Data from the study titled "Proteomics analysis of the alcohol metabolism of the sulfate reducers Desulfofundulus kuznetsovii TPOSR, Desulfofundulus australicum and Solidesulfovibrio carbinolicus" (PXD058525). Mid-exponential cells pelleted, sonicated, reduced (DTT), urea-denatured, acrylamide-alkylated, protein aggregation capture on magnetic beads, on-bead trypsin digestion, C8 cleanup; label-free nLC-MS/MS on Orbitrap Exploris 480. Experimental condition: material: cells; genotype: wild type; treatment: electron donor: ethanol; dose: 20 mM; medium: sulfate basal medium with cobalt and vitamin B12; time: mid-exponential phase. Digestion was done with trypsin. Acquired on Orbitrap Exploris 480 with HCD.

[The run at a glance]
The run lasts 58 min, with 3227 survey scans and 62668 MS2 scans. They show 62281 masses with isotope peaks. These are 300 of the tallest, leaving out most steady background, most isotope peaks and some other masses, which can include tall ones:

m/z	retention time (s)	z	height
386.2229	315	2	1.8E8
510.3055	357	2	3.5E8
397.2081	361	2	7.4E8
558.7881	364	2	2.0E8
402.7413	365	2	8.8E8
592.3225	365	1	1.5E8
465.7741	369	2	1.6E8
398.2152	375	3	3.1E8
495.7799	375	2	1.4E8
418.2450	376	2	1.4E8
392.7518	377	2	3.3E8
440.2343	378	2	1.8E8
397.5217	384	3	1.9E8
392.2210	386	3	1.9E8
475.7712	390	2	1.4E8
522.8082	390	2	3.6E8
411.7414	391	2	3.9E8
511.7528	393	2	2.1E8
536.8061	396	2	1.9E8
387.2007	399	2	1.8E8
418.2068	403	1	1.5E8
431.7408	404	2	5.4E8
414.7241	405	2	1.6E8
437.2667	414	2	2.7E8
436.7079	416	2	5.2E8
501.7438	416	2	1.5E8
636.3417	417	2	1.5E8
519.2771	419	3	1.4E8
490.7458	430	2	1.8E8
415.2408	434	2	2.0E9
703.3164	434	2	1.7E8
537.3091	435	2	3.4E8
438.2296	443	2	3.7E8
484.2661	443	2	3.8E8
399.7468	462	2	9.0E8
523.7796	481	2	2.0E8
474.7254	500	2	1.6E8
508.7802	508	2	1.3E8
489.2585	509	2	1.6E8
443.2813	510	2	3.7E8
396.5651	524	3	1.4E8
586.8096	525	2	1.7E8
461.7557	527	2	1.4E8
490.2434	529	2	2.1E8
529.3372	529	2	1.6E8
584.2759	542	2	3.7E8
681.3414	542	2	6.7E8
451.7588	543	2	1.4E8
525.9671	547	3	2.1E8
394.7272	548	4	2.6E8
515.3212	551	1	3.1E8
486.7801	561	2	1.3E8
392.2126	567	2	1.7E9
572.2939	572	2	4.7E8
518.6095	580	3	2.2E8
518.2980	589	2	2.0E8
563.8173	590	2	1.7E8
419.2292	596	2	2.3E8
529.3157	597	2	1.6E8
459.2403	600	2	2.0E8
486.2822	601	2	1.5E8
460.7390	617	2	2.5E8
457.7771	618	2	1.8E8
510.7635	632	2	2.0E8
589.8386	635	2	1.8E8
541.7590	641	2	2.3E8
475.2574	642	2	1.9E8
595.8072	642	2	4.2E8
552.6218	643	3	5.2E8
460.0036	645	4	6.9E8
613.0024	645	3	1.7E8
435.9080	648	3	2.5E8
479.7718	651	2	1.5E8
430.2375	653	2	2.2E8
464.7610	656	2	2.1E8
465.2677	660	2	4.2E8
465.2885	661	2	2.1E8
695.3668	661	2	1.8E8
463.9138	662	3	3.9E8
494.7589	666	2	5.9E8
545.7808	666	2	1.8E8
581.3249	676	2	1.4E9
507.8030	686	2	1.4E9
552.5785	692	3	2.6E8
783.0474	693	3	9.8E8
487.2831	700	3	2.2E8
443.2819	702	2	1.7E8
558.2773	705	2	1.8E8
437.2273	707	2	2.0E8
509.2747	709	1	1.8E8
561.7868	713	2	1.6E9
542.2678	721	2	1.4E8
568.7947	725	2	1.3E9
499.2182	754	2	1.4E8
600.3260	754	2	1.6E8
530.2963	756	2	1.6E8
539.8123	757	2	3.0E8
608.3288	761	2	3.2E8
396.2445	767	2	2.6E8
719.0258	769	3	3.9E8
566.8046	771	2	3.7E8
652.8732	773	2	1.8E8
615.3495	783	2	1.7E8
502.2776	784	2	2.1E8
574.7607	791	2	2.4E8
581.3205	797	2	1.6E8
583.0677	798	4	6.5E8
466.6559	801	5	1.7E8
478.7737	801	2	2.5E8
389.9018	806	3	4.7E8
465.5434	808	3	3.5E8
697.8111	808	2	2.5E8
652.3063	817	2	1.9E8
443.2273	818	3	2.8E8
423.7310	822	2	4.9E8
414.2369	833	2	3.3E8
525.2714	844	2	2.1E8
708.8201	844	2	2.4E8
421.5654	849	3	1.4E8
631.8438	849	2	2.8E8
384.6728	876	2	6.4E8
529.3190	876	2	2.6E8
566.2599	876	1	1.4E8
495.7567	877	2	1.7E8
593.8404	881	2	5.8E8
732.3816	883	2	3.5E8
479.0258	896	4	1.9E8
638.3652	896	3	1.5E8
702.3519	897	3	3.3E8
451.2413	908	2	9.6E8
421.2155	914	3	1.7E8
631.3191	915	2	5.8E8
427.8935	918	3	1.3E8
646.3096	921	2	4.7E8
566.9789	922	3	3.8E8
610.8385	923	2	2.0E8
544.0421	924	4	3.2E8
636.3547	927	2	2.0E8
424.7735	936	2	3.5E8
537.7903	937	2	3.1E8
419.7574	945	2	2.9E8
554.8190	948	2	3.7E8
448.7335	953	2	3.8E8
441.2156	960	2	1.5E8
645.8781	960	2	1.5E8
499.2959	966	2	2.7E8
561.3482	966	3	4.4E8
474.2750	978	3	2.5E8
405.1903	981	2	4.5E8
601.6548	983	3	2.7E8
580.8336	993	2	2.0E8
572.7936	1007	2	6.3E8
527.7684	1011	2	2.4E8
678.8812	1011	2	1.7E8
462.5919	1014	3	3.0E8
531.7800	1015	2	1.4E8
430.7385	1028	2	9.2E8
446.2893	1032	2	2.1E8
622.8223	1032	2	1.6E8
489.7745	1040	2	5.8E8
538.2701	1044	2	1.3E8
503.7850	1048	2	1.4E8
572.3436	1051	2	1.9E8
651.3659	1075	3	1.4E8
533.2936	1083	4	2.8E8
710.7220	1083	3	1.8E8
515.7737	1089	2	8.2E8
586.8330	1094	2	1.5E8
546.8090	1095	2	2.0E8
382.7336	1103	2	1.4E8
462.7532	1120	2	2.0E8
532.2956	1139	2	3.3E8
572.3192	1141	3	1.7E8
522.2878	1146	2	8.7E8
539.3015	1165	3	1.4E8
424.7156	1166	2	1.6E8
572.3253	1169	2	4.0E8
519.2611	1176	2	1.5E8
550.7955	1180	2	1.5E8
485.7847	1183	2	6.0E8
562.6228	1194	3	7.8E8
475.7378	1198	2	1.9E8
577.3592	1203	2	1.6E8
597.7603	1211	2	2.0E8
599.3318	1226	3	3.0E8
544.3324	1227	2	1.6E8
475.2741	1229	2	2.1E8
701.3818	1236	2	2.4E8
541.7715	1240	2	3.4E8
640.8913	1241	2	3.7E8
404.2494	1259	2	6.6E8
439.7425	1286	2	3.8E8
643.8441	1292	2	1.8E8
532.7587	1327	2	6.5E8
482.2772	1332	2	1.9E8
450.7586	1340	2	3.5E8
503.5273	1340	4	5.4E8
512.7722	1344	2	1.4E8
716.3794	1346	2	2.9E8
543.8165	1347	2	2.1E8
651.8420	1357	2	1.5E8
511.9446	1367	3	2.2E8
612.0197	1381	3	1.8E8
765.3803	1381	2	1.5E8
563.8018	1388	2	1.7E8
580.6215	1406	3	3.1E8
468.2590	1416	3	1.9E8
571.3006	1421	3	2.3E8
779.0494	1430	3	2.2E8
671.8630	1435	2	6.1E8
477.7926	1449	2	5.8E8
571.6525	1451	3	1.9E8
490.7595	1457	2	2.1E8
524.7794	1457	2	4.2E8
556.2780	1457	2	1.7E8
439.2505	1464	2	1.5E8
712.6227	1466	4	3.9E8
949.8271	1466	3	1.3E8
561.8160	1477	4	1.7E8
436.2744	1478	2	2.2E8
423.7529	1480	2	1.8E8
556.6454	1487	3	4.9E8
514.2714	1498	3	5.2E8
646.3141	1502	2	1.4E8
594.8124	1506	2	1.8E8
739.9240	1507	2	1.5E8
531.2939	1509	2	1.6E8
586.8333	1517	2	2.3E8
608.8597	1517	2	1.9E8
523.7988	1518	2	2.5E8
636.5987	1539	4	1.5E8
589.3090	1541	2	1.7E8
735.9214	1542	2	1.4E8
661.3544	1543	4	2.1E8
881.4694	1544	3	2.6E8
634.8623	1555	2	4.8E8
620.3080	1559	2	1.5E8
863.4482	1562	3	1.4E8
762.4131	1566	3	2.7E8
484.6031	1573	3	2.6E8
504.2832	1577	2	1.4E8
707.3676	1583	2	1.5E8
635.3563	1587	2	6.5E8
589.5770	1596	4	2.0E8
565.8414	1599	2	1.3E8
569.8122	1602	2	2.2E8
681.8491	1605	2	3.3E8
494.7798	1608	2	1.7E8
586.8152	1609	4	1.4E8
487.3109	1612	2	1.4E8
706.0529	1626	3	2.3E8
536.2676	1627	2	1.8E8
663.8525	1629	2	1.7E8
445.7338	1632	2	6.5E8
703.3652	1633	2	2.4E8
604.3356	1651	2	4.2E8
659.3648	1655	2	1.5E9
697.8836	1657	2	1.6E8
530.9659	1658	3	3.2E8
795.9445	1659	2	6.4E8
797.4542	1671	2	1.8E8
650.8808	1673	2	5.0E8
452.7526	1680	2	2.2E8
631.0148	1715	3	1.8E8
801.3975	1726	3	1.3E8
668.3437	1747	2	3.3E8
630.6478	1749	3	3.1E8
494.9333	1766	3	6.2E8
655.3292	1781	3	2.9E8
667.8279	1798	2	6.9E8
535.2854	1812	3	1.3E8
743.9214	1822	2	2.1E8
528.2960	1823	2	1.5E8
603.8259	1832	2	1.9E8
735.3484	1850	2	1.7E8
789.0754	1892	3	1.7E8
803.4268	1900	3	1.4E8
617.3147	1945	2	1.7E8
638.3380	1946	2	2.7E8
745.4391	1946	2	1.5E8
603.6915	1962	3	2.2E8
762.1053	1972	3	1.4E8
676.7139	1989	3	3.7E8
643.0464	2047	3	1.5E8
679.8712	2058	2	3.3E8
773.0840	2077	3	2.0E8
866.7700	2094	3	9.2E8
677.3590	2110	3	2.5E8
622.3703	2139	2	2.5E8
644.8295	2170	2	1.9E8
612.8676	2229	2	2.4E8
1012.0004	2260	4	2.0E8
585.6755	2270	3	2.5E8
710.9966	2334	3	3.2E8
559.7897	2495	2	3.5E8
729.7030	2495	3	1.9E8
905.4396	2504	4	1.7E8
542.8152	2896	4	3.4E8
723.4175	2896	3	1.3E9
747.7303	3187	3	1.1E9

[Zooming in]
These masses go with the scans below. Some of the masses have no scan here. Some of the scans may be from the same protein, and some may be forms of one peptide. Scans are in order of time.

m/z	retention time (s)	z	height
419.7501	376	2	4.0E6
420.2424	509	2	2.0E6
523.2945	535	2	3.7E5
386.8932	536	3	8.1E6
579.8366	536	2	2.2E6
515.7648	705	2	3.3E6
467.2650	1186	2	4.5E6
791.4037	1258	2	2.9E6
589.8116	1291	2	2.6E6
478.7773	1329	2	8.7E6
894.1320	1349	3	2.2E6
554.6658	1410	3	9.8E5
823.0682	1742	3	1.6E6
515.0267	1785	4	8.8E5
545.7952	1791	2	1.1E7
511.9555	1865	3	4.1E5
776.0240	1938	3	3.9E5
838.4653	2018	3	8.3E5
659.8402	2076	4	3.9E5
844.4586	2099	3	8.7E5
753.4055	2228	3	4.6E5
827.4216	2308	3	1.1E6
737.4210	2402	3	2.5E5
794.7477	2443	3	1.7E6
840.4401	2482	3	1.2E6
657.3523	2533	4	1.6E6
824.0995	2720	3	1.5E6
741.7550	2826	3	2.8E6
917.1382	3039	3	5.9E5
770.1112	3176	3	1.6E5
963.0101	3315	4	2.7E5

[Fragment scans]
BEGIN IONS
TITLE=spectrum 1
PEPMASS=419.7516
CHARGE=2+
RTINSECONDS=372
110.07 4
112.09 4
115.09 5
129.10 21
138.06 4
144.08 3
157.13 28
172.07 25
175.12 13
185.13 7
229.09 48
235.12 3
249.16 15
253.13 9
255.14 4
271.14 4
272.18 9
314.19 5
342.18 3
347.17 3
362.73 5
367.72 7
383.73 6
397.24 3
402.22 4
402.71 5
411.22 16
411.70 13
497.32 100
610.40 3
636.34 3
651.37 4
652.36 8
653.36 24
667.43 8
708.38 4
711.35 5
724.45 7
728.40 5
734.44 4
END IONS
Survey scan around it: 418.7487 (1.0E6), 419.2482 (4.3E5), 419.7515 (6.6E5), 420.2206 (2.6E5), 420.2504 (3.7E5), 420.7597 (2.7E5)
Proposed peptides:
1) NGGIPKPR 99%
Protein: Protease HtpX homolog (htpX, A0A4P6HRL3, Solidesulfovibrio carbinolicus)
Peak assignments: 175.12 (y1) | 272.18 (y2) | 497.32 (y4) | 249.16 (y4²⁺) | 610.40 (y5) | 667.43 (y6) | 724.45 (y7) | 362.73 (y7²⁺) | 172.07 (b2) | 229.09 (b3) | 342.18 (b4) | 255.14 (y2-NH3) | 144.08 (a2) | 314.19 (a4) | 112.09 (imm. R-NH3)

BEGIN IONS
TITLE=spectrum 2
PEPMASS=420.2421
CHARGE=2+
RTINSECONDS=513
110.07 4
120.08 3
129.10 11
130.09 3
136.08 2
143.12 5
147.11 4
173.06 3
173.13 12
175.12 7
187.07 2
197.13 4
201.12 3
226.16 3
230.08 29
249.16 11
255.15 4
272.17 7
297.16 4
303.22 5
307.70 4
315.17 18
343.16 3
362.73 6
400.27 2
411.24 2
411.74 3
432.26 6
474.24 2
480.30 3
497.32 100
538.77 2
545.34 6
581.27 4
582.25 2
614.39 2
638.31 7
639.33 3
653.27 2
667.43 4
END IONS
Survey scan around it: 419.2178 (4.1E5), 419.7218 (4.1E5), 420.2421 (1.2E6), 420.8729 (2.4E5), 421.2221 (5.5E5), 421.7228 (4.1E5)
Relative to scan 1, the neutral mass is about 0.98 Da heavier. The peaks in common include scan 1's y1, y2, y4, y4²⁺, y6 and y7²⁺. Moved by the same mass: scan 1's b2 to 173.06, b3 to 230.08, b4 to 343.16.
Proposed peptides:
1) N(deam)GGIPKPR 99%
Protein: Protease HtpX homolog (htpX, A0A4P6HRL3, Solidesulfovibrio carbinolicus)
Peak assignments: 175.12 (y1) | 272.17 (y2) | 400.27 (y3) | 497.32 (y4) | 249.16 (y4²⁺) | 667.43 (y6) | 362.73 (y7²⁺) | 173.06 (b2) | 230.08 (b3) | 343.16 (b4) | 255.15 (y2-NH3) | 480.30 (y4-NH3) | 315.17 (a4) | 411.24 (p-H2O²⁺) | 226.16 (int PK)

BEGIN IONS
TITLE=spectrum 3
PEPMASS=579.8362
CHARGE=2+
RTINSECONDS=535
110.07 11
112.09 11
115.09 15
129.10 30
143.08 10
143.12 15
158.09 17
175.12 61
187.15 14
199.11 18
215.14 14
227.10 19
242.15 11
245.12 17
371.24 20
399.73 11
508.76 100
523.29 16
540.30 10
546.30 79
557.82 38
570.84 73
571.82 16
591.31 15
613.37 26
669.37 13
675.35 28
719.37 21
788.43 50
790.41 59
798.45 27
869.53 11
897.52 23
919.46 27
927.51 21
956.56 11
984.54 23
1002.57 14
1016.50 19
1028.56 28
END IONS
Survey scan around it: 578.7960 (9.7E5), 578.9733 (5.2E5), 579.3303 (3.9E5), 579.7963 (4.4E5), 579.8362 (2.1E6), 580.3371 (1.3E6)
Proposed peptides:
1) ITRLEGQVSR 99%
Protein: Tol-pal system protein YbgF (ygbF, A0A4P6HKG7, Solidesulfovibrio carbinolicus)
Peak assignments: 175.12 (y1) | 546.30 (y5) | 675.35 (y6) | 788.43 (y7) | 523.29 (y9²⁺) | 215.14 (b2) | 371.24 (b3) | 613.37 (b5) | 798.45 (b7) | 399.73 (b7²⁺) | 897.52 (b8) | 984.54 (b9) | 158.09 (y1-NH3) | 245.12 (y2-NH3) | 927.51 (y8-NH3) | 1028.56 (y9-NH3) | 187.15 (a2) | 956.56 (a9) | 570.84 (p-H2O²⁺) | 112.09 (imm. R-NH3)

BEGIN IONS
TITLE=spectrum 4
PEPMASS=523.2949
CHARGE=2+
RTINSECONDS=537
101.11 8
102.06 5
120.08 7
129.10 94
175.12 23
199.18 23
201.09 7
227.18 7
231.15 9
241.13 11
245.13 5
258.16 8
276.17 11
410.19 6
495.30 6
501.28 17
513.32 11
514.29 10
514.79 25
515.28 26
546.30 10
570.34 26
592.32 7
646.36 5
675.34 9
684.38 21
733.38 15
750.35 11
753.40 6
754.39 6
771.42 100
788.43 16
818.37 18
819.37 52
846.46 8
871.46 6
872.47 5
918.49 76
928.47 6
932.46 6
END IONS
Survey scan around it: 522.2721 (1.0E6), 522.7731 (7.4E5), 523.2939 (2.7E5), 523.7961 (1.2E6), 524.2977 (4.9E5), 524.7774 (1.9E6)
Against scan 3, this peptide measures about 113.08 Da lighter. The two peak together, so the shorter may have broken off the longer in the ion source. Shared peaks include that scan's y1, y5, y6 and y7. Moved by the same mass: that scan's b3 to 258.16 (b2 here), b9 to 871.46 (b8 here).
Proposed peptides:
1) TRLEGQVSR 85%
Protein: Tol-pal system protein YbgF (ygbF, A0A4P6HKG7, Solidesulfovibrio carbinolicus)
Peak assignments: 175.12 (y1) | 546.30 (y5) | 675.34 (y6) | 788.43 (y7) | 258.16 (b2) | 871.46 (b8) | 245.13 (y2-NH3) | 241.13 (b2-NH3) | 514.29 (p-H2O²⁺) | 514.79 (p-NH3²⁺) | 102.06 (imm. E)

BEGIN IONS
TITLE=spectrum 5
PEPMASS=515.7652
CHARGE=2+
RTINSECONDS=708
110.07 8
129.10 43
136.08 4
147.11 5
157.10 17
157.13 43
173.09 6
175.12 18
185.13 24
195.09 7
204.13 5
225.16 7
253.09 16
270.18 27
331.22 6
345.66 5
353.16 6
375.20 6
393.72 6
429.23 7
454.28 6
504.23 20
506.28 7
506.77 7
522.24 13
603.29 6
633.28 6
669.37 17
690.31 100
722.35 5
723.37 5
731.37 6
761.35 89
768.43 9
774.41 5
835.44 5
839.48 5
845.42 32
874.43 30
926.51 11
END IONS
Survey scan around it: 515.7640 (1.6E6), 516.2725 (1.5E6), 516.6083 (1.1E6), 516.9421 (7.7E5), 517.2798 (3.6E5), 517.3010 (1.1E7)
Proposed peptides:
1) GVLAGEEAER 99%
Protein: Argininosuccinate lyase (argH, A0A4V0YQY8, Solidesulfovibrio carbinolicus)
Peak assignments: 175.12 (y1) | 375.20 (y3) | 504.23 (y4) | 633.28 (y5) | 690.31 (y6) | 761.35 (y7) | 874.43 (y8) | 157.10 (b2) | 270.18 (b3) | 129.10 (a2) | 157.13 (int LA-CO) | 185.13 (int LA)
Apparently also in the isolation window: HDPATVSAVSQHIGK, charge 3, m/z 516.27; its peaks: 147.11 (y1) | 204.13 (y2) | 253.09 (b2) | 454.28 (y4) | 522.24 (b5) | 669.37 (y6) | 768.43 (y7) | 839.48 (y8) | 926.51 (y9)

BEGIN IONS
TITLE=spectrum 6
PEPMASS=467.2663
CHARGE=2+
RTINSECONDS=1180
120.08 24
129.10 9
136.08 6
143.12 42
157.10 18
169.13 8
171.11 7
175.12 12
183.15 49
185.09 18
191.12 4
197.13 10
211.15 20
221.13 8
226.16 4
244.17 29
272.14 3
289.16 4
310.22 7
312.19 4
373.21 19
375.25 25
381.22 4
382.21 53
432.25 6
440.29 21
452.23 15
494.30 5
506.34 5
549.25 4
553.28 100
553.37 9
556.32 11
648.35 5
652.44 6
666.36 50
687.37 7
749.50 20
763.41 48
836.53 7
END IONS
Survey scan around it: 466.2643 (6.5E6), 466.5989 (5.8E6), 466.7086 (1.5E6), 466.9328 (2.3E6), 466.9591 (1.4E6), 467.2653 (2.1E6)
Proposed peptides:
1) GLPLTYNR 99%
Protein: Argininosuccinate lyase (argH, A0A4V0YQY8, Solidesulfovibrio carbinolicus)
Peak assignments: 175.12 (y1) | 289.16 (y2) | 452.23 (y3) | 553.28 (y4) | 666.36 (y5) | 763.41 (y6) | 382.21 (y6²⁺) | 171.11 (b2) | 272.14 (y2-NH3) | 648.35 (y5-H2O) | 373.21 (y6-H2O²⁺) | 143.12 (a2) | 183.15 (int LP-CO) | 211.15 (int LP) | 312.19 (int PLT) | 136.08 (imm. Y)
Apparently also in the isolation window: PSPVIPVPK, charge 2, m/z 467.29; its peaks: 185.09 (b2) | 244.17 (y2) | 381.22 (b4) | 440.29 (y4) | 494.30 (b5) | 553.37 (y5) | 652.44 (y6) | 749.50 (y7) | 836.53 (y8)

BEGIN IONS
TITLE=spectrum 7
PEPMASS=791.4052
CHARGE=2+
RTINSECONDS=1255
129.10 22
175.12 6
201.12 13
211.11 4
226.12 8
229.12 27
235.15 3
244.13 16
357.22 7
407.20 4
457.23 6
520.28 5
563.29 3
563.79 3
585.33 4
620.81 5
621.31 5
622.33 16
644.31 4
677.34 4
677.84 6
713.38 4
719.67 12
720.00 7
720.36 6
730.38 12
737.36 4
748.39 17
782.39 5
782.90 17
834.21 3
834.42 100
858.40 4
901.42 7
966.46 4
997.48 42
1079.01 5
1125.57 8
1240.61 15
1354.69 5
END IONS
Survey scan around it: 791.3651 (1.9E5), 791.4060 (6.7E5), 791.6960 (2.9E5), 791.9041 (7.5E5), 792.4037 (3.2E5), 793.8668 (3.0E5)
Proposed peptides:
1) EVIDKYPDSAFAAR 99%
Protein: Tol-pal system protein YbgF (ygbF, A0A4P6HKG7, Solidesulfovibrio carbinolicus)
Peak assignments: 175.12 (y1) | 622.33 (y6) | 737.36 (y7) | 834.42 (y8) | 997.48 (y9) | 1125.57 (y10) | 563.29 (y10²⁺) | 1240.61 (y11) | 620.81 (y11²⁺) | 677.34 (y12²⁺) | 229.12 (b2) | 457.23 (b4) | 585.33 (b5) | 748.39 (b6) | 211.11 (b2-H2O) | 730.38 (b6-H2O) | 201.12 (a2) | 782.39 (p-H2O²⁺) | 782.90 (p-NH3²⁺) | 244.13 (int DK) | 357.22 (int IDK) | 407.20 (int DKY) | 520.28 (int IDKY) | 563.79 (y10²⁺ iso1) | 621.31 (y11²⁺ iso1) | 677.84 (y12²⁺ iso1)

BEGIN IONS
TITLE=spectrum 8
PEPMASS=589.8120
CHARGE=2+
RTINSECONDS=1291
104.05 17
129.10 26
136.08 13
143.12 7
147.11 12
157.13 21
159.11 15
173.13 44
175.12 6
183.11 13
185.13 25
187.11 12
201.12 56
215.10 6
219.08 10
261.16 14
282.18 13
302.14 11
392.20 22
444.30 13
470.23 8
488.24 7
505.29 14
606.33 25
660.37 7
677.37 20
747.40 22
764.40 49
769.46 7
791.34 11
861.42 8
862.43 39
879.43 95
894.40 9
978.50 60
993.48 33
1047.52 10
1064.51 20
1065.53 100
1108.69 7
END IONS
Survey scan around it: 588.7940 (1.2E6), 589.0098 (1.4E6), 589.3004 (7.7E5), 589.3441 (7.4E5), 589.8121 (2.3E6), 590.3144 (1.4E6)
Proposed peptides:
1) ISVDSATLMNK 99%
Protein: 1-deoxy-D-xylulose 5-phosphate reductoisomerase (dxr, A0A4P6HPA3, Solidesulfovibrio carbinolicus)
Peak assignments: 147.11 (y1) | 261.16 (y2) | 392.20 (y3) | 505.29 (y4) | 606.33 (y5) | 677.37 (y6) | 764.40 (y7) | 879.43 (y8) | 978.50 (y9) | 1065.53 (y10) | 201.12 (b2) | 129.10 (y1-H2O) | 861.42 (y8-H2O) | 1047.52 (y10-H2O) | 183.11 (b2-H2O) | 282.18 (b3-H2O) | 173.13 (a2) | 159.11 (int SV-CO) | 187.11 (int SV) | 215.10 (int VD) | 302.14 (int SVD) | 104.05 (imm. M)

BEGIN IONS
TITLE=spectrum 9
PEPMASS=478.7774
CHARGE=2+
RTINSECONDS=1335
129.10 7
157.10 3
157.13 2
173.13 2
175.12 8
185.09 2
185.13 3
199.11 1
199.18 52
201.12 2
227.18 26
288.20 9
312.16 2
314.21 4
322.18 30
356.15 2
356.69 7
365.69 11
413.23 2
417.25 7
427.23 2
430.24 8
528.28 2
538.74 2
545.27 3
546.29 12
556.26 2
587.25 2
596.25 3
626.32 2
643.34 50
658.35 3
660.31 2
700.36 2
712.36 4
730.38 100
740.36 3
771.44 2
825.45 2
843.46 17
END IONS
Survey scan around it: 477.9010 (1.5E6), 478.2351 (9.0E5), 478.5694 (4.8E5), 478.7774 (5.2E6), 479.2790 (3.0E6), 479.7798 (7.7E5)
Proposed peptides:
1) LLSPEELR 99%
Protein: Protease HtpX homolog (htpX, A0A4P6HRL3, Solidesulfovibrio carbinolicus)
Peak assignments: 175.12 (y1) | 288.20 (y2) | 417.25 (y3) | 546.29 (y4) | 643.34 (y5) | 322.18 (y5²⁺) | 730.38 (y6) | 365.69 (y6²⁺) | 843.46 (y7) | 227.18 (b2) | 314.21 (b3) | 528.28 (y4-H2O) | 626.32 (y5-NH3) | 712.36 (y6-H2O) | 356.69 (y6-H2O²⁺) | 825.45 (y7-H2O) | 413.23 (y7-H2O²⁺) | 199.18 (a2) | 157.10 (int SP-CO) | 173.13 (int LS-CO) | 185.09 (int SP) | 201.12 (int LS) | 356.15 (int PEE)

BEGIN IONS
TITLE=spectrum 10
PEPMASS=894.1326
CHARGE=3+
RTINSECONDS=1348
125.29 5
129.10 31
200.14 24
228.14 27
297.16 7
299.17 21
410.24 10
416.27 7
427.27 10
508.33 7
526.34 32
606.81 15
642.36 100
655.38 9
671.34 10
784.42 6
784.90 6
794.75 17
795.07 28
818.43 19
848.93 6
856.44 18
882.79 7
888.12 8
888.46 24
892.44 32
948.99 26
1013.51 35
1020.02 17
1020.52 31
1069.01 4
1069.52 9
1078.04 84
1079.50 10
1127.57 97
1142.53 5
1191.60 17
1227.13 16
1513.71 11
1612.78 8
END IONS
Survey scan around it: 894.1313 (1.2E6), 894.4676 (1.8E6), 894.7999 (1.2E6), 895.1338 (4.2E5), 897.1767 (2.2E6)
Proposed peptides:
1) LNAKVEELSQQVEGNRQDPELAGR 99%
Protein: Tol-pal system protein YbgF (ygbF, A0A4P6HKG7, Solidesulfovibrio carbinolicus)
Peak assignments: 416.27 (y4) | 642.36 (y6) | 606.81 (y11²⁺) | 671.34 (y12²⁺) | 784.90 (y14²⁺) | 848.93 (y15²⁺) | 892.44 (y16²⁺) | 948.99 (y17²⁺) | 1013.51 (y18²⁺) | 1078.04 (y19²⁺) | 1127.57 (y20²⁺) | 1191.60 (y21²⁺) | 1227.13 (y22²⁺) | 856.44 (y23³⁺) | 228.14 (b2) | 299.17 (b3) | 427.27 (b4) | 526.34 (b5) | 655.38 (b6) | 784.42 (b7) | 1020.02 (b18²⁺) | 1069.01 (y19-H2O²⁺) | 1069.52 (y19-NH3²⁺) | 410.24 (b4-NH3) | 508.33 (b5-H2O) | 200.14 (a2) | 888.12 (p-H2O³⁺) | 888.46 (p-NH3³⁺) | 1020.52 (b18²⁺ iso1)

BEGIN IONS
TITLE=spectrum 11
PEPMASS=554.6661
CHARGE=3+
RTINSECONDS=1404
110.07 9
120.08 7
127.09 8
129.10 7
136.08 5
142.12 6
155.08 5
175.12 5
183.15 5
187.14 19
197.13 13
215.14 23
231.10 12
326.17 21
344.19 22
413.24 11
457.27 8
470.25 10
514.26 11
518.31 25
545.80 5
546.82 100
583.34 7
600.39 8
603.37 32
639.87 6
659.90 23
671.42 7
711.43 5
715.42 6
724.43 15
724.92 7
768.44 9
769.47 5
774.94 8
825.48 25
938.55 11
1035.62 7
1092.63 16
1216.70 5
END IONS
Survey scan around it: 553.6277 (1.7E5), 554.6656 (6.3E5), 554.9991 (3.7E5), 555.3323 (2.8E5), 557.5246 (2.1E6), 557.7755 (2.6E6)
Proposed peptides:
1) LTELIGPLGGKLHTGR 99%
Protein: Argininosuccinate lyase (argH, A0A4V0YQY8, Solidesulfovibrio carbinolicus)
Peak assignments: 175.12 (y1) | 470.25 (y4) | 583.34 (y5) | 711.43 (y6) | 768.44 (y7) | 825.48 (y8) | 413.24 (y8²⁺) | 938.55 (y9) | 1035.62 (y10) | 518.31 (y10²⁺) | 1092.63 (y11) | 546.82 (y11²⁺) | 603.37 (y12²⁺) | 659.90 (y13²⁺) | 774.94 (y15²⁺) | 215.14 (b2) | 344.19 (b3) | 457.27 (b4) | 724.43 (b7) | 715.42 (y14-H2O²⁺) | 197.13 (b2-H2O) | 326.17 (b3-H2O) | 187.14 (a2) | 127.09 (int GP-CO) | 155.08 (int GP) | 231.10 (int TE) | 110.07 (imm. H)

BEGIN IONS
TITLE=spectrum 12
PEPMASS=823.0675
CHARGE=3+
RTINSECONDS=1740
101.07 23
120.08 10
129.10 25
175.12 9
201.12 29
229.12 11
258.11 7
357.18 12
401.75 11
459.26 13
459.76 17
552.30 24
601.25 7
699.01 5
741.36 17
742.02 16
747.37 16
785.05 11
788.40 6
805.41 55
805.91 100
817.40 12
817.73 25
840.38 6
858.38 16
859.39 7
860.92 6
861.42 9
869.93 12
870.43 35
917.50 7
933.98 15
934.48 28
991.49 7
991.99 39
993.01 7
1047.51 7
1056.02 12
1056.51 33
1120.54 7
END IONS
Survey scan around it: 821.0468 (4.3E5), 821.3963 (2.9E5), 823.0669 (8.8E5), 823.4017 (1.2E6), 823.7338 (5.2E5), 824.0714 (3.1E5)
Proposed peptides:
1) DLQEDKEPFFDADDTVRASLR 99%
Protein: Argininosuccinate lyase (argH, A0A4V0YQY8, Solidesulfovibrio carbinolicus)
Peak assignments: 175.12 (y1) | 401.75 (y7²⁺) | 459.26 (y8²⁺) | 552.30 (y10²⁺) | 805.41 (y14²⁺) | 869.93 (y15²⁺) | 933.98 (y16²⁺) | 991.49 (y17²⁺) | 1056.02 (y18²⁺) | 229.12 (b2) | 357.18 (b3) | 601.25 (b5) | 860.92 (y15-H2O²⁺) | 861.42 (y15-NH3²⁺) | 840.38 (b7-H2O) | 201.12 (a2) | 817.40 (p-NH3³⁺) | 101.07 (imm. Q) | 120.08 (imm. F) | 805.91 (y14²⁺ iso1) | 817.73 (p-NH3³⁺ iso1) | 934.48 (y16²⁺ iso1)

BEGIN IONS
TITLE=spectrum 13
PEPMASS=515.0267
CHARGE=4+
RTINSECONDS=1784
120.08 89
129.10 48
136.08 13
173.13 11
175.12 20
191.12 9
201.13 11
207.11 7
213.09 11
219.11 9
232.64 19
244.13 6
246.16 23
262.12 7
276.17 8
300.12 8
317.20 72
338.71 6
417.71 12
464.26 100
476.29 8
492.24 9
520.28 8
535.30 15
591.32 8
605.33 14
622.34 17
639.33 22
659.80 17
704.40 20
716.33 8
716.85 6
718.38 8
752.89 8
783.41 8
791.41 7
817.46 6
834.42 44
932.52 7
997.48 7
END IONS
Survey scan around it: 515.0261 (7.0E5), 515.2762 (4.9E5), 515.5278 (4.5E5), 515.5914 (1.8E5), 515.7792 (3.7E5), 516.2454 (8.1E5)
Relative to scan 7, this peptide measures about 475.28 Da heavier. Shared peaks include that scan's y1, y6, y8 and y9. Shifted by that mass: scan 7's b2 to 704.40 (b6 here), b4 to 932.52 (b8 here).
Proposed peptides:
1) LSFKEVIDKYPDSAFAAR 99%
Protein: Tol-pal system protein YbgF (ygbF, A0A4P6HKG7, Solidesulfovibrio carbinolicus)
Peak assignments: 175.12 (y1) | 246.16 (y2) | 317.20 (y3) | 464.26 (y4) | 232.64 (y4²⁺) | 535.30 (y5) | 622.34 (y6) | 834.42 (y8) | 417.71 (y8²⁺) | 997.48 (y9) | 791.41 (y14²⁺) | 201.13 (b2) | 476.29 (b4) | 605.33 (b5) | 704.40 (b6) | 932.52 (b8) | 718.38 (b12²⁺) | 752.89 (b13-H2O²⁺) | 173.13 (a2) | 191.12 (int AF-CO) | 213.09 (int PD) | 219.11 (int AF) | 244.13 (int DK) | 276.17 (int FK) | 300.12 (int PDS) | 520.28 (int IDKY) | 120.08 (imm. F) | 136.08 (imm. Y)

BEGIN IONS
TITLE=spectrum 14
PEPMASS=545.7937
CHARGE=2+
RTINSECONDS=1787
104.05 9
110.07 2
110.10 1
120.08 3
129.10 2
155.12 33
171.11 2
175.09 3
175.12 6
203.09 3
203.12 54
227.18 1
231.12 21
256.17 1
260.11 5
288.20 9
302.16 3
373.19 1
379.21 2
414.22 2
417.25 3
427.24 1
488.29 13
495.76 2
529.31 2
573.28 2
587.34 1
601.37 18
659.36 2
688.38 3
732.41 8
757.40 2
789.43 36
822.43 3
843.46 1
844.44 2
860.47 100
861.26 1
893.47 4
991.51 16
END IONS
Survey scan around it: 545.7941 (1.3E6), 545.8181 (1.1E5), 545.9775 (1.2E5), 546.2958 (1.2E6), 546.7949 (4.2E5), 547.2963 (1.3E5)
Proposed peptides:
1) VMAGMLAELR 99%
Protein: Argininosuccinate lyase (argH, A0A4V0YQY8, Solidesulfovibrio carbinolicus)
Peak assignments: 175.12 (y1) | 288.20 (y2) | 417.25 (y3) | 488.29 (y4) | 601.37 (y5) | 732.41 (y6) | 789.43 (y7) | 860.47 (y8) | 991.51 (y9) | 231.12 (b2) | 302.16 (b3) | 203.12 (a2) | 175.09 (int MA-CO) | 203.09 (int MA) | 260.11 (int MAG) | 373.19 (int AGML) | 104.05 (imm. M)

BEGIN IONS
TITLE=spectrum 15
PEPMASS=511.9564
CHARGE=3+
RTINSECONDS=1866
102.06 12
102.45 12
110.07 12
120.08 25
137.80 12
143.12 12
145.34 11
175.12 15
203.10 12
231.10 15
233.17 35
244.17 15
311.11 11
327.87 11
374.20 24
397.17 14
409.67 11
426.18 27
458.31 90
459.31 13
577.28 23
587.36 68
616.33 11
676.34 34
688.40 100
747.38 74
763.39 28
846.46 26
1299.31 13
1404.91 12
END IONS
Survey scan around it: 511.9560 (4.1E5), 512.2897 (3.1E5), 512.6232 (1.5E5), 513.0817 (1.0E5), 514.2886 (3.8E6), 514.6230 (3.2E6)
Proposed peptides:
1) DPAHGVVAVTEGILR 99%
Protein: Protease HtpX homolog (htpX, A0A4P6HRL3, Solidesulfovibrio carbinolicus)
Peak assignments: 175.12 (y1) | 458.31 (y4) | 587.36 (y5) | 688.40 (y6) | 577.28 (b6) | 676.34 (b7) | 747.38 (b8) | 374.20 (b8²⁺) | 846.46 (b9) | 203.10 (int TE-CO) | 231.10 (int TE) | 102.06 (imm. E) | 110.07 (imm. H)

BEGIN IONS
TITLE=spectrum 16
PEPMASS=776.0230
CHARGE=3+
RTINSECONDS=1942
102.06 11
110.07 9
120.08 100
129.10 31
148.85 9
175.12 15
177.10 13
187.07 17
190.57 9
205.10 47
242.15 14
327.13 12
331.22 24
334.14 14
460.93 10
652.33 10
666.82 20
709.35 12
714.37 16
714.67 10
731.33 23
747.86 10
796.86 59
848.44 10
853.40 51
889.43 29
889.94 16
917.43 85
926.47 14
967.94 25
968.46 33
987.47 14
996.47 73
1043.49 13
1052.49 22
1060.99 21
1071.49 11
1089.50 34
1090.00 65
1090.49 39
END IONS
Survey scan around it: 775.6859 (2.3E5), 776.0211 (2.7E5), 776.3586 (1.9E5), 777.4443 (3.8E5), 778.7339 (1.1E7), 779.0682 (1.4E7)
Proposed peptides:
1) FGEGTGALMEAYSESVSYDRR at M+1 99%
Protein: Argininosuccinate lyase (argH, A0A4V0YQY8, Solidesulfovibrio carbinolicus)
Peak assignments: 175.12 (y1) | 331.22 (y2) | 666.82 (y11²⁺) | 731.33 (y12²⁺) | 796.86 (y13²⁺) | 853.40 (y14²⁺) | 917.43 (y16²⁺) | 967.94 (y17²⁺) | 996.47 (y18²⁺) | 1060.99 (y19²⁺) | 1089.50 (y20²⁺) | 205.10 (b2) | 334.14 (b3) | 987.47 (y18-H2O²⁺) | 1052.49 (y19-NH3²⁺) | 177.10 (a2) | 187.07 (int GE) | 242.15 (int GAL) | 102.06 (imm. E) | 120.08 (imm. F) | 1090.00 (y20²⁺ iso1)

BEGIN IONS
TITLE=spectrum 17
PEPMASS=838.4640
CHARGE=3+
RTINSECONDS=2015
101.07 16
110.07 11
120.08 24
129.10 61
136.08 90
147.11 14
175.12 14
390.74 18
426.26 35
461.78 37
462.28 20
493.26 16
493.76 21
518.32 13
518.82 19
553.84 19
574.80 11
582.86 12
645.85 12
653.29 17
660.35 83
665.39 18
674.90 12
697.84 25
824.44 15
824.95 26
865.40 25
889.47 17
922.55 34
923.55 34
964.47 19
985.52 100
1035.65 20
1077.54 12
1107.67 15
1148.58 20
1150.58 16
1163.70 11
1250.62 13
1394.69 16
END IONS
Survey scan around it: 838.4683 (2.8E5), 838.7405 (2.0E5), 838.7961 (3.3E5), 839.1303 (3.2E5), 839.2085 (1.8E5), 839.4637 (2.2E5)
Proposed peptides:
1) VRVSPLGAAALAGTTYPLDPSMVAR 90%
Protein: Argininosuccinate lyase (argH, A0A4V0YQY8, Solidesulfovibrio carbinolicus)
Peak assignments: 175.12 (y1) | 660.35 (y6) | 985.52 (y9) | 493.26 (y9²⁺) | 1148.58 (y10) | 574.80 (y10²⁺) | 390.74 (b8²⁺) | 426.26 (b9²⁺) | 922.55 (b10) | 461.78 (b10²⁺) | 1035.65 (b11) | 518.32 (b11²⁺) | 553.84 (b12²⁺) | 1163.70 (b13) | 120.08 (b2-NH3²⁺) | 674.90 (b15-NH3²⁺) | 136.08 (imm. Y) | 923.55 (b10 iso1)

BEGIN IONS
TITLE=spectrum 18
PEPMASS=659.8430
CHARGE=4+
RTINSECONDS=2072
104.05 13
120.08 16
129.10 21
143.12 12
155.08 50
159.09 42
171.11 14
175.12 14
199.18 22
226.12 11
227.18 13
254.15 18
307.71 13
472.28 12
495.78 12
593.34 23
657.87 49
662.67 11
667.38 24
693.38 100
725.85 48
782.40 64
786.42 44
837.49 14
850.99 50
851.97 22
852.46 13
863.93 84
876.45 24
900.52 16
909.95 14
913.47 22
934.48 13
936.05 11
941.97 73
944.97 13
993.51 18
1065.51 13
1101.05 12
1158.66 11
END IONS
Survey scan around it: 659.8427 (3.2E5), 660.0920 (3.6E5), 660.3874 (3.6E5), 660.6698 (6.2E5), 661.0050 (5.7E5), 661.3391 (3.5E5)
Proposed peptides:
1) GPAPLNTPADMWAELENAKGEIRR 99%
Protein: Tol-pal system protein YbgF (ygbF, A0A4P6HKG7, Solidesulfovibrio carbinolicus)
Peak assignments: 175.12 (y1) | 472.28 (y8²⁺) | 593.34 (y10²⁺) | 657.87 (y11²⁺) | 693.38 (y12²⁺) | 786.42 (y13²⁺) | 944.97 (y16²⁺) | 993.51 (y17²⁺) | 662.67 (y17³⁺) | 1101.05 (y19²⁺) | 155.08 (b2) | 226.12 (b3) | 934.48 (b10) | 1065.51 (b11) | 104.05 (imm. M) | 159.09 (imm. W)

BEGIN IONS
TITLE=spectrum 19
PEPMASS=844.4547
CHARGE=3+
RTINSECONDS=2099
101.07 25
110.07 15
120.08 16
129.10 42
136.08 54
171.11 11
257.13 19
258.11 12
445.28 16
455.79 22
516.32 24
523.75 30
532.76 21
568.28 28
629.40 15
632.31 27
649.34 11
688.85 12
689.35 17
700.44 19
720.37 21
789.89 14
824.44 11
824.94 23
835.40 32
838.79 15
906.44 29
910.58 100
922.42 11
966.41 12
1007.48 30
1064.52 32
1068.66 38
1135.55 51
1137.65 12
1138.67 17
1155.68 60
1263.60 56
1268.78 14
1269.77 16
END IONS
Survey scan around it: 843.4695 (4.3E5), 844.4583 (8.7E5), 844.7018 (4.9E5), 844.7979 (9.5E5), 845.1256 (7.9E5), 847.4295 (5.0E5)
Proposed peptides:
1) SREYLADATGAQLSGTPLALAGALGK 90%
Protein: Protease HtpX homolog (htpX, A0A4P6HRL3, Solidesulfovibrio carbinolicus)
Peak assignments: 445.28 (y5) | 516.32 (y6) | 629.40 (y7) | 700.44 (y8) | 910.58 (y10) | 455.79 (y10²⁺) | 1068.66 (y12) | 1155.68 (y13) | 1268.78 (y14) | 649.34 (b5) | 720.37 (b6) | 835.40 (b7) | 906.44 (b8) | 1007.48 (b9) | 1064.52 (b10) | 532.76 (b10²⁺) | 1135.55 (b11) | 568.28 (b11²⁺) | 1263.60 (b12) | 632.31 (b12²⁺) | 688.85 (b13²⁺) | 129.10 (y1-H2O) | 1137.65 (y13-H2O) | 1138.67 (y13-NH3) | 523.75 (b10-H2O²⁺) | 838.79 (p-NH3³⁺) | 171.11 (int LG) | 257.13 (int GAQ) | 258.11 (int ADA) | 101.07 (imm. Q) | 136.08 (imm. Y) | 689.35 (b13²⁺ iso1) | 1269.77 (y14 iso1)

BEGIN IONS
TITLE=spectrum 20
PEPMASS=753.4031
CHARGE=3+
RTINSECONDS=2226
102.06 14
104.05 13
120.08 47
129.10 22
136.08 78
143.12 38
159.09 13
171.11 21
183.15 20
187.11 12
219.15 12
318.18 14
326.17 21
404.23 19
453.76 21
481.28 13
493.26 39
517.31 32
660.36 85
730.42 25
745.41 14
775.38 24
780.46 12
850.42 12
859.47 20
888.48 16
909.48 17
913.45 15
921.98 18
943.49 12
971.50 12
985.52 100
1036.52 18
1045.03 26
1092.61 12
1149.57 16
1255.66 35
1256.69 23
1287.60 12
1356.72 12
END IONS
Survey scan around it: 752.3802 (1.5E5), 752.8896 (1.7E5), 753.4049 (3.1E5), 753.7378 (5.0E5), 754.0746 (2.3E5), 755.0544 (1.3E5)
Against scan 17, this peptide measures about 255.18 Da lighter. Recurring here: scan 17's y6, y9 and y9²⁺. Moved by the same mass: scan 17's b11 to 780.46 (b9 here).
Proposed peptides:
1) VSPLGAAALAGTTYPLDPSMVAR 90%
Protein: Argininosuccinate lyase (argH, A0A4V0YQY8, Solidesulfovibrio carbinolicus)
Peak assignments: 660.36 (y6) | 775.38 (y7) | 888.48 (y8) | 985.52 (y9) | 493.26 (y9²⁺) | 187.11 (b2) | 780.46 (b9) | 1092.61 (b13-H2O) | 143.12 (int LG-CO) | 171.11 (int LG) | 326.17 (int PLD) | 481.28 (int PLGAAA) | 104.05 (imm. M) | 136.08 (imm. Y)

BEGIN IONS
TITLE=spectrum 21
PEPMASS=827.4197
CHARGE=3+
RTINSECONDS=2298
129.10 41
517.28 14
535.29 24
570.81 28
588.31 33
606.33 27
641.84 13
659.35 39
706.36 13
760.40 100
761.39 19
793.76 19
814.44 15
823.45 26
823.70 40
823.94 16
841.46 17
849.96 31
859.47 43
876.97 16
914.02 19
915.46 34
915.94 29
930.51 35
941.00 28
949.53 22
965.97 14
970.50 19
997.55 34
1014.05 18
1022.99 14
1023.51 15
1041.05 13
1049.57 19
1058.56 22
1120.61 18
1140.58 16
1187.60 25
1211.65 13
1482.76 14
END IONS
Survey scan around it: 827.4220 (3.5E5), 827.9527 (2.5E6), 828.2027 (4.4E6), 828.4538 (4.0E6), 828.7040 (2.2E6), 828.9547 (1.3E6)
Proposed peptides:
1) GPAPLNTPADMWAELENAKGEIR 60%
Protein: Tol-pal system protein YbgF (ygbF, A0A4P6HKG7, Solidesulfovibrio carbinolicus), if the peptide is right
Peak assignments: 915.46 (y16²⁺) | 965.97 (y17²⁺) | 1022.99 (y18²⁺) | 570.81 (y10-H2O²⁺) | 1211.65 (y11-H2O) | 606.33 (y11-H2O²⁺) | 1023.51 (b20-H2O²⁺)

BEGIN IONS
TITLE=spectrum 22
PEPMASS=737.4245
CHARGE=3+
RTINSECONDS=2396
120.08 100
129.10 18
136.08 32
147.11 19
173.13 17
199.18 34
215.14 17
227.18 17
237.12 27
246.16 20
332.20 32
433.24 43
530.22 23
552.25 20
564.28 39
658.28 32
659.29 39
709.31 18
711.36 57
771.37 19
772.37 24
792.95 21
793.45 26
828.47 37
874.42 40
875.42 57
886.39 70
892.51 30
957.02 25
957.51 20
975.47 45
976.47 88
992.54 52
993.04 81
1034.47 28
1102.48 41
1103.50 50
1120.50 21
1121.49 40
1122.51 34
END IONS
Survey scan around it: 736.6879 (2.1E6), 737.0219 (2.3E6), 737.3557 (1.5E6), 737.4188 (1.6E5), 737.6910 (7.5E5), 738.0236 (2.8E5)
Proposed peptides:
1) LLAEQAAAFRPAVLAVIDDAR 90%
Protein: 1-deoxy-D-xylulose 5-phosphate reductoisomerase (dxr, A0A4P6HPA3, Solidesulfovibrio carbinolicus)
Peak assignments: 246.16 (y2) | 792.95 (y15²⁺) | 828.47 (y16²⁺) | 892.51 (y17²⁺) | 957.02 (y18²⁺) | 992.54 (y19²⁺) | 227.18 (b2) | 199.18 (a2) | 120.08 (imm. F) | 793.45 (y15²⁺ iso1) | 993.04 (y19²⁺ iso1)
Apparently also in the isolation window: EREDQIDFSITYFMTGQK, charge 3, m/z 736.69; its peaks: 147.11 (y1) | 332.20 (y3) | 433.24 (y4) | 530.22 (b4) | 564.28 (y5) | 658.28 (b5) | 711.36 (y6) | 771.37 (b6) | 874.42 (y7) | 886.39 (b7) | 975.47 (y8) | 1120.50 (b9)

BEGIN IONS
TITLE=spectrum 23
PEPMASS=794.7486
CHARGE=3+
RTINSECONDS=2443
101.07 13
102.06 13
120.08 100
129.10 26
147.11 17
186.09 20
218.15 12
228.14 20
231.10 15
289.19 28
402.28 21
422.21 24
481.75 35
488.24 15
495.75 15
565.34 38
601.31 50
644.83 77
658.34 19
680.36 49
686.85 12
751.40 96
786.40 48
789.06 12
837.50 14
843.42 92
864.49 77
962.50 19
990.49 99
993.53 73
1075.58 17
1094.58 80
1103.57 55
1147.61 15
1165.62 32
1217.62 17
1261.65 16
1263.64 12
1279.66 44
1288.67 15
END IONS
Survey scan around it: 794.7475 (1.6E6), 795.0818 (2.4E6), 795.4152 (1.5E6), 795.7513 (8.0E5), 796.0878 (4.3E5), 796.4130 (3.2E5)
Proposed peptides:
1) MREALGQGFLNATELADYLAAK 99%
Protein: Argininosuccinate lyase (argH, A0A4V0YQY8, Solidesulfovibrio carbinolicus)
Peak assignments: 147.11 (y1) | 218.15 (y2) | 289.19 (y3) | 402.28 (y4) | 565.34 (y5) | 680.36 (y6) | 751.40 (y7) | 864.49 (y8) | 993.53 (y9) | 1094.58 (y10) | 1165.62 (y11) | 1279.66 (y12) | 488.24 (b4) | 601.31 (b5) | 658.34 (b6) | 786.40 (b7) | 843.42 (b8) | 422.21 (b8²⁺) | 990.49 (b9) | 495.75 (b9²⁺) | 1103.57 (b10) | 1217.62 (b11) | 1288.67 (b12) | 644.83 (b12²⁺) | 129.10 (y1-H2O) | 1147.61 (y11-H2O) | 1261.65 (y12-H2O) | 686.85 (b13-NH3²⁺) | 962.50 (a9) | 1075.58 (a10) | 186.09 (int GQ) | 228.14 (int LN) | 231.10 (int TE) | 101.07 (imm. Q) | 102.06 (imm. E) | 120.08 (imm. F)

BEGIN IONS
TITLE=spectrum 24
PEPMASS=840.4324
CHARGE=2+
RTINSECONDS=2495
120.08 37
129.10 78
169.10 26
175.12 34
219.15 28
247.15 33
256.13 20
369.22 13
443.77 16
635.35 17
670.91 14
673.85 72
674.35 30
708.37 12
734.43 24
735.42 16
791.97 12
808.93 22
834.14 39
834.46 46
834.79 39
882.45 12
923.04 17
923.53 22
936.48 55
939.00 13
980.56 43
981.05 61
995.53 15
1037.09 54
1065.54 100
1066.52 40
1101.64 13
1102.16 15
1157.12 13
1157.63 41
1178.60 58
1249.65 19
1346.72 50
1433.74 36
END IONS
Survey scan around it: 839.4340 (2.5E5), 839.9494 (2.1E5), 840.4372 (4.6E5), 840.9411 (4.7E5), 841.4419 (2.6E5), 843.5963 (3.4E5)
Proposed peptides:
1) VFSPAIESDVFEALR 90%
Protein: Argininosuccinate lyase (argH, A0A4V0YQY8, Solidesulfovibrio carbinolicus)
Peak assignments: 175.12 (y1) | 635.35 (y5) | 734.43 (y6) | 936.48 (y8) | 1065.54 (y9) | 1178.60 (y10) | 1249.65 (y11) | 1346.72 (y12) | 673.85 (y12²⁺) | 1433.74 (y13) | 247.15 (b2) | 708.37 (y13-H2O²⁺) | 219.15 (a2) | 169.10 (int PA) | 256.13 (int SPA) | 369.22 (int SPAI) | 120.08 (imm. F)

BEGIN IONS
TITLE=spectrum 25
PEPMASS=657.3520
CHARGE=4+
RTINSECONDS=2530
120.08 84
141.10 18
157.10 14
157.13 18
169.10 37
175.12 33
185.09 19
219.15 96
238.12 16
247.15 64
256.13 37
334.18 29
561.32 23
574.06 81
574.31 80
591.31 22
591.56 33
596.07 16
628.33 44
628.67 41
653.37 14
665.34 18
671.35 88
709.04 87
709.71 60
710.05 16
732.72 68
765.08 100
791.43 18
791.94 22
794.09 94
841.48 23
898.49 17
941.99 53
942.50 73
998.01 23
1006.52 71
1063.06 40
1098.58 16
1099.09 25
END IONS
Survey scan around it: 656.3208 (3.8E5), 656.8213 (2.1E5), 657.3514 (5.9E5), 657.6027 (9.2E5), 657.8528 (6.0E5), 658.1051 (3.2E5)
Proposed peptides:
1) VFSPAIESDVFEALRYETAVARR 99%
Protein: Argininosuccinate lyase (argH, A0A4V0YQY8, Solidesulfovibrio carbinolicus)
Peak assignments: 175.12 (y1) | 561.32 (y9²⁺) | 653.37 (y11²⁺) | 791.43 (y13²⁺) | 898.49 (y15²⁺) | 941.99 (y16²⁺) | 628.33 (y16³⁺) | 1006.52 (y17²⁺) | 671.35 (y17³⁺) | 1063.06 (y18²⁺) | 709.04 (y18³⁺) | 1098.58 (y19²⁺) | 732.72 (y19³⁺) | 765.08 (y20³⁺) | 574.06 (y20⁴⁺) | 794.09 (y21³⁺) | 247.15 (b2) | 334.18 (b3) | 998.01 (y17-NH3²⁺) | 219.15 (a2) | 141.10 (int PA-CO) | 157.10 (int SP-CO) | 169.10 (int PA) | 185.09 (int SP) | 238.12 (int SPA-H2O) | 256.13 (int SPA) | 120.08 (imm. F) | 574.31 (y20⁴⁺ iso1) | 942.50 (y16²⁺ iso1) | 1099.09 (y19²⁺ iso1)

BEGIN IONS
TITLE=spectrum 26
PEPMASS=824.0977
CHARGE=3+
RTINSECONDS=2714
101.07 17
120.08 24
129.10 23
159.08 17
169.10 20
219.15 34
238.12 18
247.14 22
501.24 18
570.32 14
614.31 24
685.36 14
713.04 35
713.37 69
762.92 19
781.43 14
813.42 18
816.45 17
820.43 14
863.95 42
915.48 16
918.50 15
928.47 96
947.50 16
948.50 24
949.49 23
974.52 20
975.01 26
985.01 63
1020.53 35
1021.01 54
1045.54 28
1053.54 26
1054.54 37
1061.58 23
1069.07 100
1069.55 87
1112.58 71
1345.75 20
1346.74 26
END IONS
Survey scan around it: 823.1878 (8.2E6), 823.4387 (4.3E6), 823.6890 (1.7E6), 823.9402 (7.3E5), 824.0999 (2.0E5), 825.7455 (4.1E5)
Against scan 25, this peptide measures about 156.11 Da lighter. Recurring here: that scan's b2. Shifted by that mass, divided by the ion's charge: that scan's y13²⁺ to 713.37 (y12²⁺ here), y15²⁺ to 820.43 (y14²⁺ here), y16²⁺ to 863.95 (y15²⁺ here), y17²⁺ to 928.47 (y16²⁺ here), y18²⁺ to 985.01 (y17²⁺ here).
Proposed peptides:
1) VFSPAIESDVFEALRYETAVAR 90%
Protein: Argininosuccinate lyase (argH, A0A4V0YQY8, Solidesulfovibrio carbinolicus)
Peak assignments: 713.37 (y12²⁺) | 762.92 (y13²⁺) | 820.43 (y14²⁺) | 863.95 (y15²⁺) | 928.47 (y16²⁺) | 985.01 (y17²⁺) | 1020.53 (y18²⁺) | 1069.07 (y19²⁺) | 713.04 (y19³⁺) | 1112.58 (y20²⁺) | 247.14 (b2) | 1045.54 (b10) | 947.50 (y8-H2O) | 948.50 (y8-NH3) | 1061.58 (y9-NH3) | 813.42 (b8-H2O) | 1054.54 (b19-H2O²⁺) | 219.15 (a2) | 169.10 (int PA) | 120.08 (imm. F)

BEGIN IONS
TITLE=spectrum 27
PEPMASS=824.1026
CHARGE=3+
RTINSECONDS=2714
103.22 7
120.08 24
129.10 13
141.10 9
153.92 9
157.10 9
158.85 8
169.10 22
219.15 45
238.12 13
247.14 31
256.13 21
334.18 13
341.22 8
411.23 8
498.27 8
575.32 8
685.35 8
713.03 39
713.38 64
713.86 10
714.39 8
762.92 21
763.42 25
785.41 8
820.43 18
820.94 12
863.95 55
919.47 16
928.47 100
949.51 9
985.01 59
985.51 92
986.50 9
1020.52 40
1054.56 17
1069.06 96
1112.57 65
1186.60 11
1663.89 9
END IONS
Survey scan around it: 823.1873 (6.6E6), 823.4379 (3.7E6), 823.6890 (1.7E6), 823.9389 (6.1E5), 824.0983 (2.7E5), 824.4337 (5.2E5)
Same precursor as scan 26 and at about the same time. Recurring here: scan 26's y13²⁺, y14²⁺, y15²⁺, y16²⁺, y17²⁺, y18²⁺, y19²⁺ and y20²⁺.
Proposed peptides:
1) VFSPAIESDVFEALRYETAVAR 90%
Protein: Argininosuccinate lyase (argH, A0A4V0YQY8, Solidesulfovibrio carbinolicus)
Peak assignments: 575.32 (y10²⁺) | 713.38 (y12²⁺) | 762.92 (y13²⁺) | 820.43 (y14²⁺) | 863.95 (y15²⁺) | 928.47 (y16²⁺) | 985.01 (y17²⁺) | 1020.52 (y18²⁺) | 1069.06 (y19²⁺) | 1112.57 (y20²⁺) | 247.14 (b2) | 334.18 (b3) | 919.47 (y16-H2O²⁺) | 219.15 (a2) | 141.10 (int PA-CO) | 169.10 (int PA) | 238.12 (int SPA-H2O) | 256.13 (int SPA) | 411.23 (int PAIE) | 120.08 (imm. F) | 763.42 (y13²⁺ iso1) | 985.51 (y17²⁺ iso1)

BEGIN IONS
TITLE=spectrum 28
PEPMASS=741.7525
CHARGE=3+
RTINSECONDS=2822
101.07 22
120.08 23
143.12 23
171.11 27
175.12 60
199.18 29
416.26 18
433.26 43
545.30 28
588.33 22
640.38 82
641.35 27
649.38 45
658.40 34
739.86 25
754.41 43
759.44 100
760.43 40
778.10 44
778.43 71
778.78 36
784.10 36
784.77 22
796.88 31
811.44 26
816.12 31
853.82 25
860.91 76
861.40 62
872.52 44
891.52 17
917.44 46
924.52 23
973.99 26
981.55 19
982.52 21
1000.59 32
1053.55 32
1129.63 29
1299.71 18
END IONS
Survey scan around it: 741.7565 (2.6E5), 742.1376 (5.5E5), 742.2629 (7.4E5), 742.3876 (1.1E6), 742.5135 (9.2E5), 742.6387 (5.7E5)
Proposed peptides:
1) AVAQAEALGIGLEQLTLEQLR 99%
Protein: Argininosuccinate lyase (argH, A0A4V0YQY8, Solidesulfovibrio carbinolicus)
Peak assignments: 175.12 (y1) | 416.26 (y3) | 545.30 (y4) | 658.40 (y5) | 759.44 (y6) | 872.52 (y7) | 1000.59 (y8) | 1129.63 (y9) | 171.11 (b2) | 754.41 (b8) | 811.44 (b9) | 924.52 (b10) | 981.55 (b11) | 640.38 (y5-H2O) | 143.12 (a2) | 101.07 (imm. Q)

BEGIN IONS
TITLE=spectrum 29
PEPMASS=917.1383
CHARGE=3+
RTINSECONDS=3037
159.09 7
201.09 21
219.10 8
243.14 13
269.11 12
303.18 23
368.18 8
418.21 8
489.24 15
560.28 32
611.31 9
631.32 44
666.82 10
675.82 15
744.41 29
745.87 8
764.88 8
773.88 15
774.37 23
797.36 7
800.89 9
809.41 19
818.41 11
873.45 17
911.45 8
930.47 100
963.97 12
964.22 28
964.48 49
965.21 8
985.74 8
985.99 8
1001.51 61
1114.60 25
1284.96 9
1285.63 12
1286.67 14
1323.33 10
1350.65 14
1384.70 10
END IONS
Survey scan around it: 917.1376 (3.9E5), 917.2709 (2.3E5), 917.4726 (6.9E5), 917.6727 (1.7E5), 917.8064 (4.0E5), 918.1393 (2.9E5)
Proposed peptides:
1) TTWHPGLLAEDELTALAGELAAADAGR 99%
Protein: Anaerobic ribonucleoside-triphosphate reductase activating protein (C3Y92_00995, A0A4P6HJC1, Solidesulfovibrio carbinolicus)
Peak assignments: 303.18 (y3) | 418.21 (y4) | 489.24 (y5) | 560.28 (y6) | 631.32 (y7) | 744.41 (y8) | 873.45 (y9) | 930.47 (y10) | 1001.51 (y11) | 1114.60 (y12) | 1286.67 (y14) | 611.31 (b11²⁺) | 1350.65 (b12) | 675.82 (b12²⁺) | 818.41 (b15²⁺) | 666.82 (b12-H2O²⁺) | 773.88 (b14-H2O²⁺) | 809.41 (b15-H2O²⁺) | 201.09 (int AE) | 243.14 (int EL) | 159.09 (imm. W)

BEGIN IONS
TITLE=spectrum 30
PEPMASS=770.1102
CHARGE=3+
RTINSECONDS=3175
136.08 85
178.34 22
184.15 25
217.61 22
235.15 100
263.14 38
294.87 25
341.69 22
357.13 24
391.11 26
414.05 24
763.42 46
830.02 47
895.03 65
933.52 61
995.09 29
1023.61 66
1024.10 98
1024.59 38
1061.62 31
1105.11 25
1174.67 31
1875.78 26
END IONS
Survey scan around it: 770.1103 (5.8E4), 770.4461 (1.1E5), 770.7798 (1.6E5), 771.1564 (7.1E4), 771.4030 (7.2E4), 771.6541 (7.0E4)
Proposed peptides:
1) VYGSLMGLLTVLKGLPLTYNR 90%
Protein: Argininosuccinate lyase (argH, A0A4V0YQY8, Solidesulfovibrio carbinolicus)
Peak assignments: 763.42 (y6) | 933.52 (y8) | 1061.62 (y9) | 895.03 (y16²⁺) | 995.09 (y18²⁺) | 1023.61 (y19²⁺) | 263.14 (b2) | 235.15 (a2) | 136.08 (imm. Y) | 1024.10 (y19²⁺ iso1)

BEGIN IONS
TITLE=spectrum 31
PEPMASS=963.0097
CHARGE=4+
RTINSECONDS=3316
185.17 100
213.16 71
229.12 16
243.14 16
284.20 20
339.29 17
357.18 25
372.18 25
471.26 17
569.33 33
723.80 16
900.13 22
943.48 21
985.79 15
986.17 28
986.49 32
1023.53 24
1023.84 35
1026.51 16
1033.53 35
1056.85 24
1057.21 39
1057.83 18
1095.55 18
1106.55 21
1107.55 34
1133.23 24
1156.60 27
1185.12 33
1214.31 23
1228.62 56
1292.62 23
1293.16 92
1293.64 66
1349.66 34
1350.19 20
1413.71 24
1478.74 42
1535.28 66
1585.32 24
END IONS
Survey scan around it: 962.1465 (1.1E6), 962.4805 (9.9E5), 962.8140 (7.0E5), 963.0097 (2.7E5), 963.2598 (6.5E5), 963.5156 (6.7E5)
Proposed peptides:
1) IVAGLDLVLEEIESGVFPWRLELEDVHMNIEQR 90%
Protein: Argininosuccinate lyase (argH, A0A4V0YQY8, Solidesulfovibrio carbinolicus)
Peak assignments: 1026.51 (y8) | 1106.55 (y17²⁺) | 1292.62 (y21²⁺) | 1413.71 (y23²⁺) | 1023.53 (y25³⁺) | 213.16 (b2) | 284.20 (b3) | 569.33 (b6) | 185.17 (a2) | 357.18 (int NIE)

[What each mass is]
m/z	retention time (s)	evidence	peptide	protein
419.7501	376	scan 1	NGGIPKPR	htpX
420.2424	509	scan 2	N(deam)GGIPKPR	htpX
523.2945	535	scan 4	TRLEGQVSR	ygbF
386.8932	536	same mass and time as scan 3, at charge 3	ITRLEGQVSR	ygbF
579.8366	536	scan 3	ITRLEGQVSR	ygbF
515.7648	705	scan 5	GVLAGEEAER	argH
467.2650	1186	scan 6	GLPLTYNR	argH
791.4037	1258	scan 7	EVIDKYPDSAFAAR	ygbF
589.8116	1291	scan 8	ISVDSATLMNK	dxr
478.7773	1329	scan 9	LLSPEELR	htpX
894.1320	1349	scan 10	LNAKVEELSQQVEGNRQDPELAGR	ygbF
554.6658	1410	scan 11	LTELIGPLGGKLHTGR	argH
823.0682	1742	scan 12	DLQEDKEPFFDADDTVRASLR	argH
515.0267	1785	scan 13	LSFKEVIDKYPDSAFAAR	ygbF
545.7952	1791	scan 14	VMAGMLAELR	argH
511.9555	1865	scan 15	DPAHGVVAVTEGILR	htpX
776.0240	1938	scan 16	FGEGTGALMEAYSESVSYDRR at M+1	argH
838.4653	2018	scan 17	VRVSPLGAAALAGTTYPLDPSMVAR	argH
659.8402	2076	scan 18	GPAPLNTPADMWAELENAKGEIRR	ygbF
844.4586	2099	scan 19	SREYLADATGAQLSGTPLALAGALGK	htpX
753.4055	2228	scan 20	VSPLGAAALAGTTYPLDPSMVAR	argH
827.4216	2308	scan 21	GPAPLNTPADMWAELENAKGEIR (uncertain)	ygbF, if the peptide is right
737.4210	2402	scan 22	LLAEQAAAFRPAVLAVIDDAR	dxr
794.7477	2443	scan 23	MREALGQGFLNATELADYLAAK	argH
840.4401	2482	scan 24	VFSPAIESDVFEALR	argH
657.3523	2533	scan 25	VFSPAIESDVFEALRYETAVARR	argH
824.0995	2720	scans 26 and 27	VFSPAIESDVFEALRYETAVAR	argH
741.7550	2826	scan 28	AVAQAEALGIGLEQLTLEQLR	argH
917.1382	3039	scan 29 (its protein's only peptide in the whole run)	TTWHPGLLAEDELTALAGELAAADAGR	Anaerobic ribonucleoside-triphosphate reductase activating protein (A0A4P6HJC1) (rests on one peptide)
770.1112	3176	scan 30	VYGSLMGLLTVLKGLPLTYNR	argH
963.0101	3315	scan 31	IVAGLDLVLEEIESGVFPWRLELEDVHMNIEQR	argH

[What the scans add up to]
- Scans 1, 2, 9, 15 and 19: 4 peptides of Protease HtpX homolog (htpX, A0A4P6HRL3, Solidesulfovibrio carbinolicus). These scans cover residues 80-87, 104-126 and 207-232 of its 285 residues.
- Scans 3, 4, 7, 10, 13 and 18: 6 peptides of Tol-pal system protein YbgF (ygbF, A0A4P6HKG7, Solidesulfovibrio carbinolicus). These scans cover residues 30-87 and 298-315 of its 322 residues. Scan 21 may belong here too.
- Scans 5, 6, 11, 12, 14, 16, 17, 20, 23, 24, 25, 26, 27, 28, 30 and 31: 15 peptides of Argininosuccinate lyase (argH, A0A4V0YQY8, Solidesulfovibrio carbinolicus). These scans cover residues 10-30, 50-108, 191-215, 300-351, 357-378 and 392-435 of its 460 residues.
- Scans 8 and 22: 2 peptides of 1-deoxy-D-xylulose 5-phosphate reductoisomerase (dxr, A0A4P6HPA3, Solidesulfovibrio carbinolicus). These scans cover residues 72-92 and 241-251 of its 420 residues.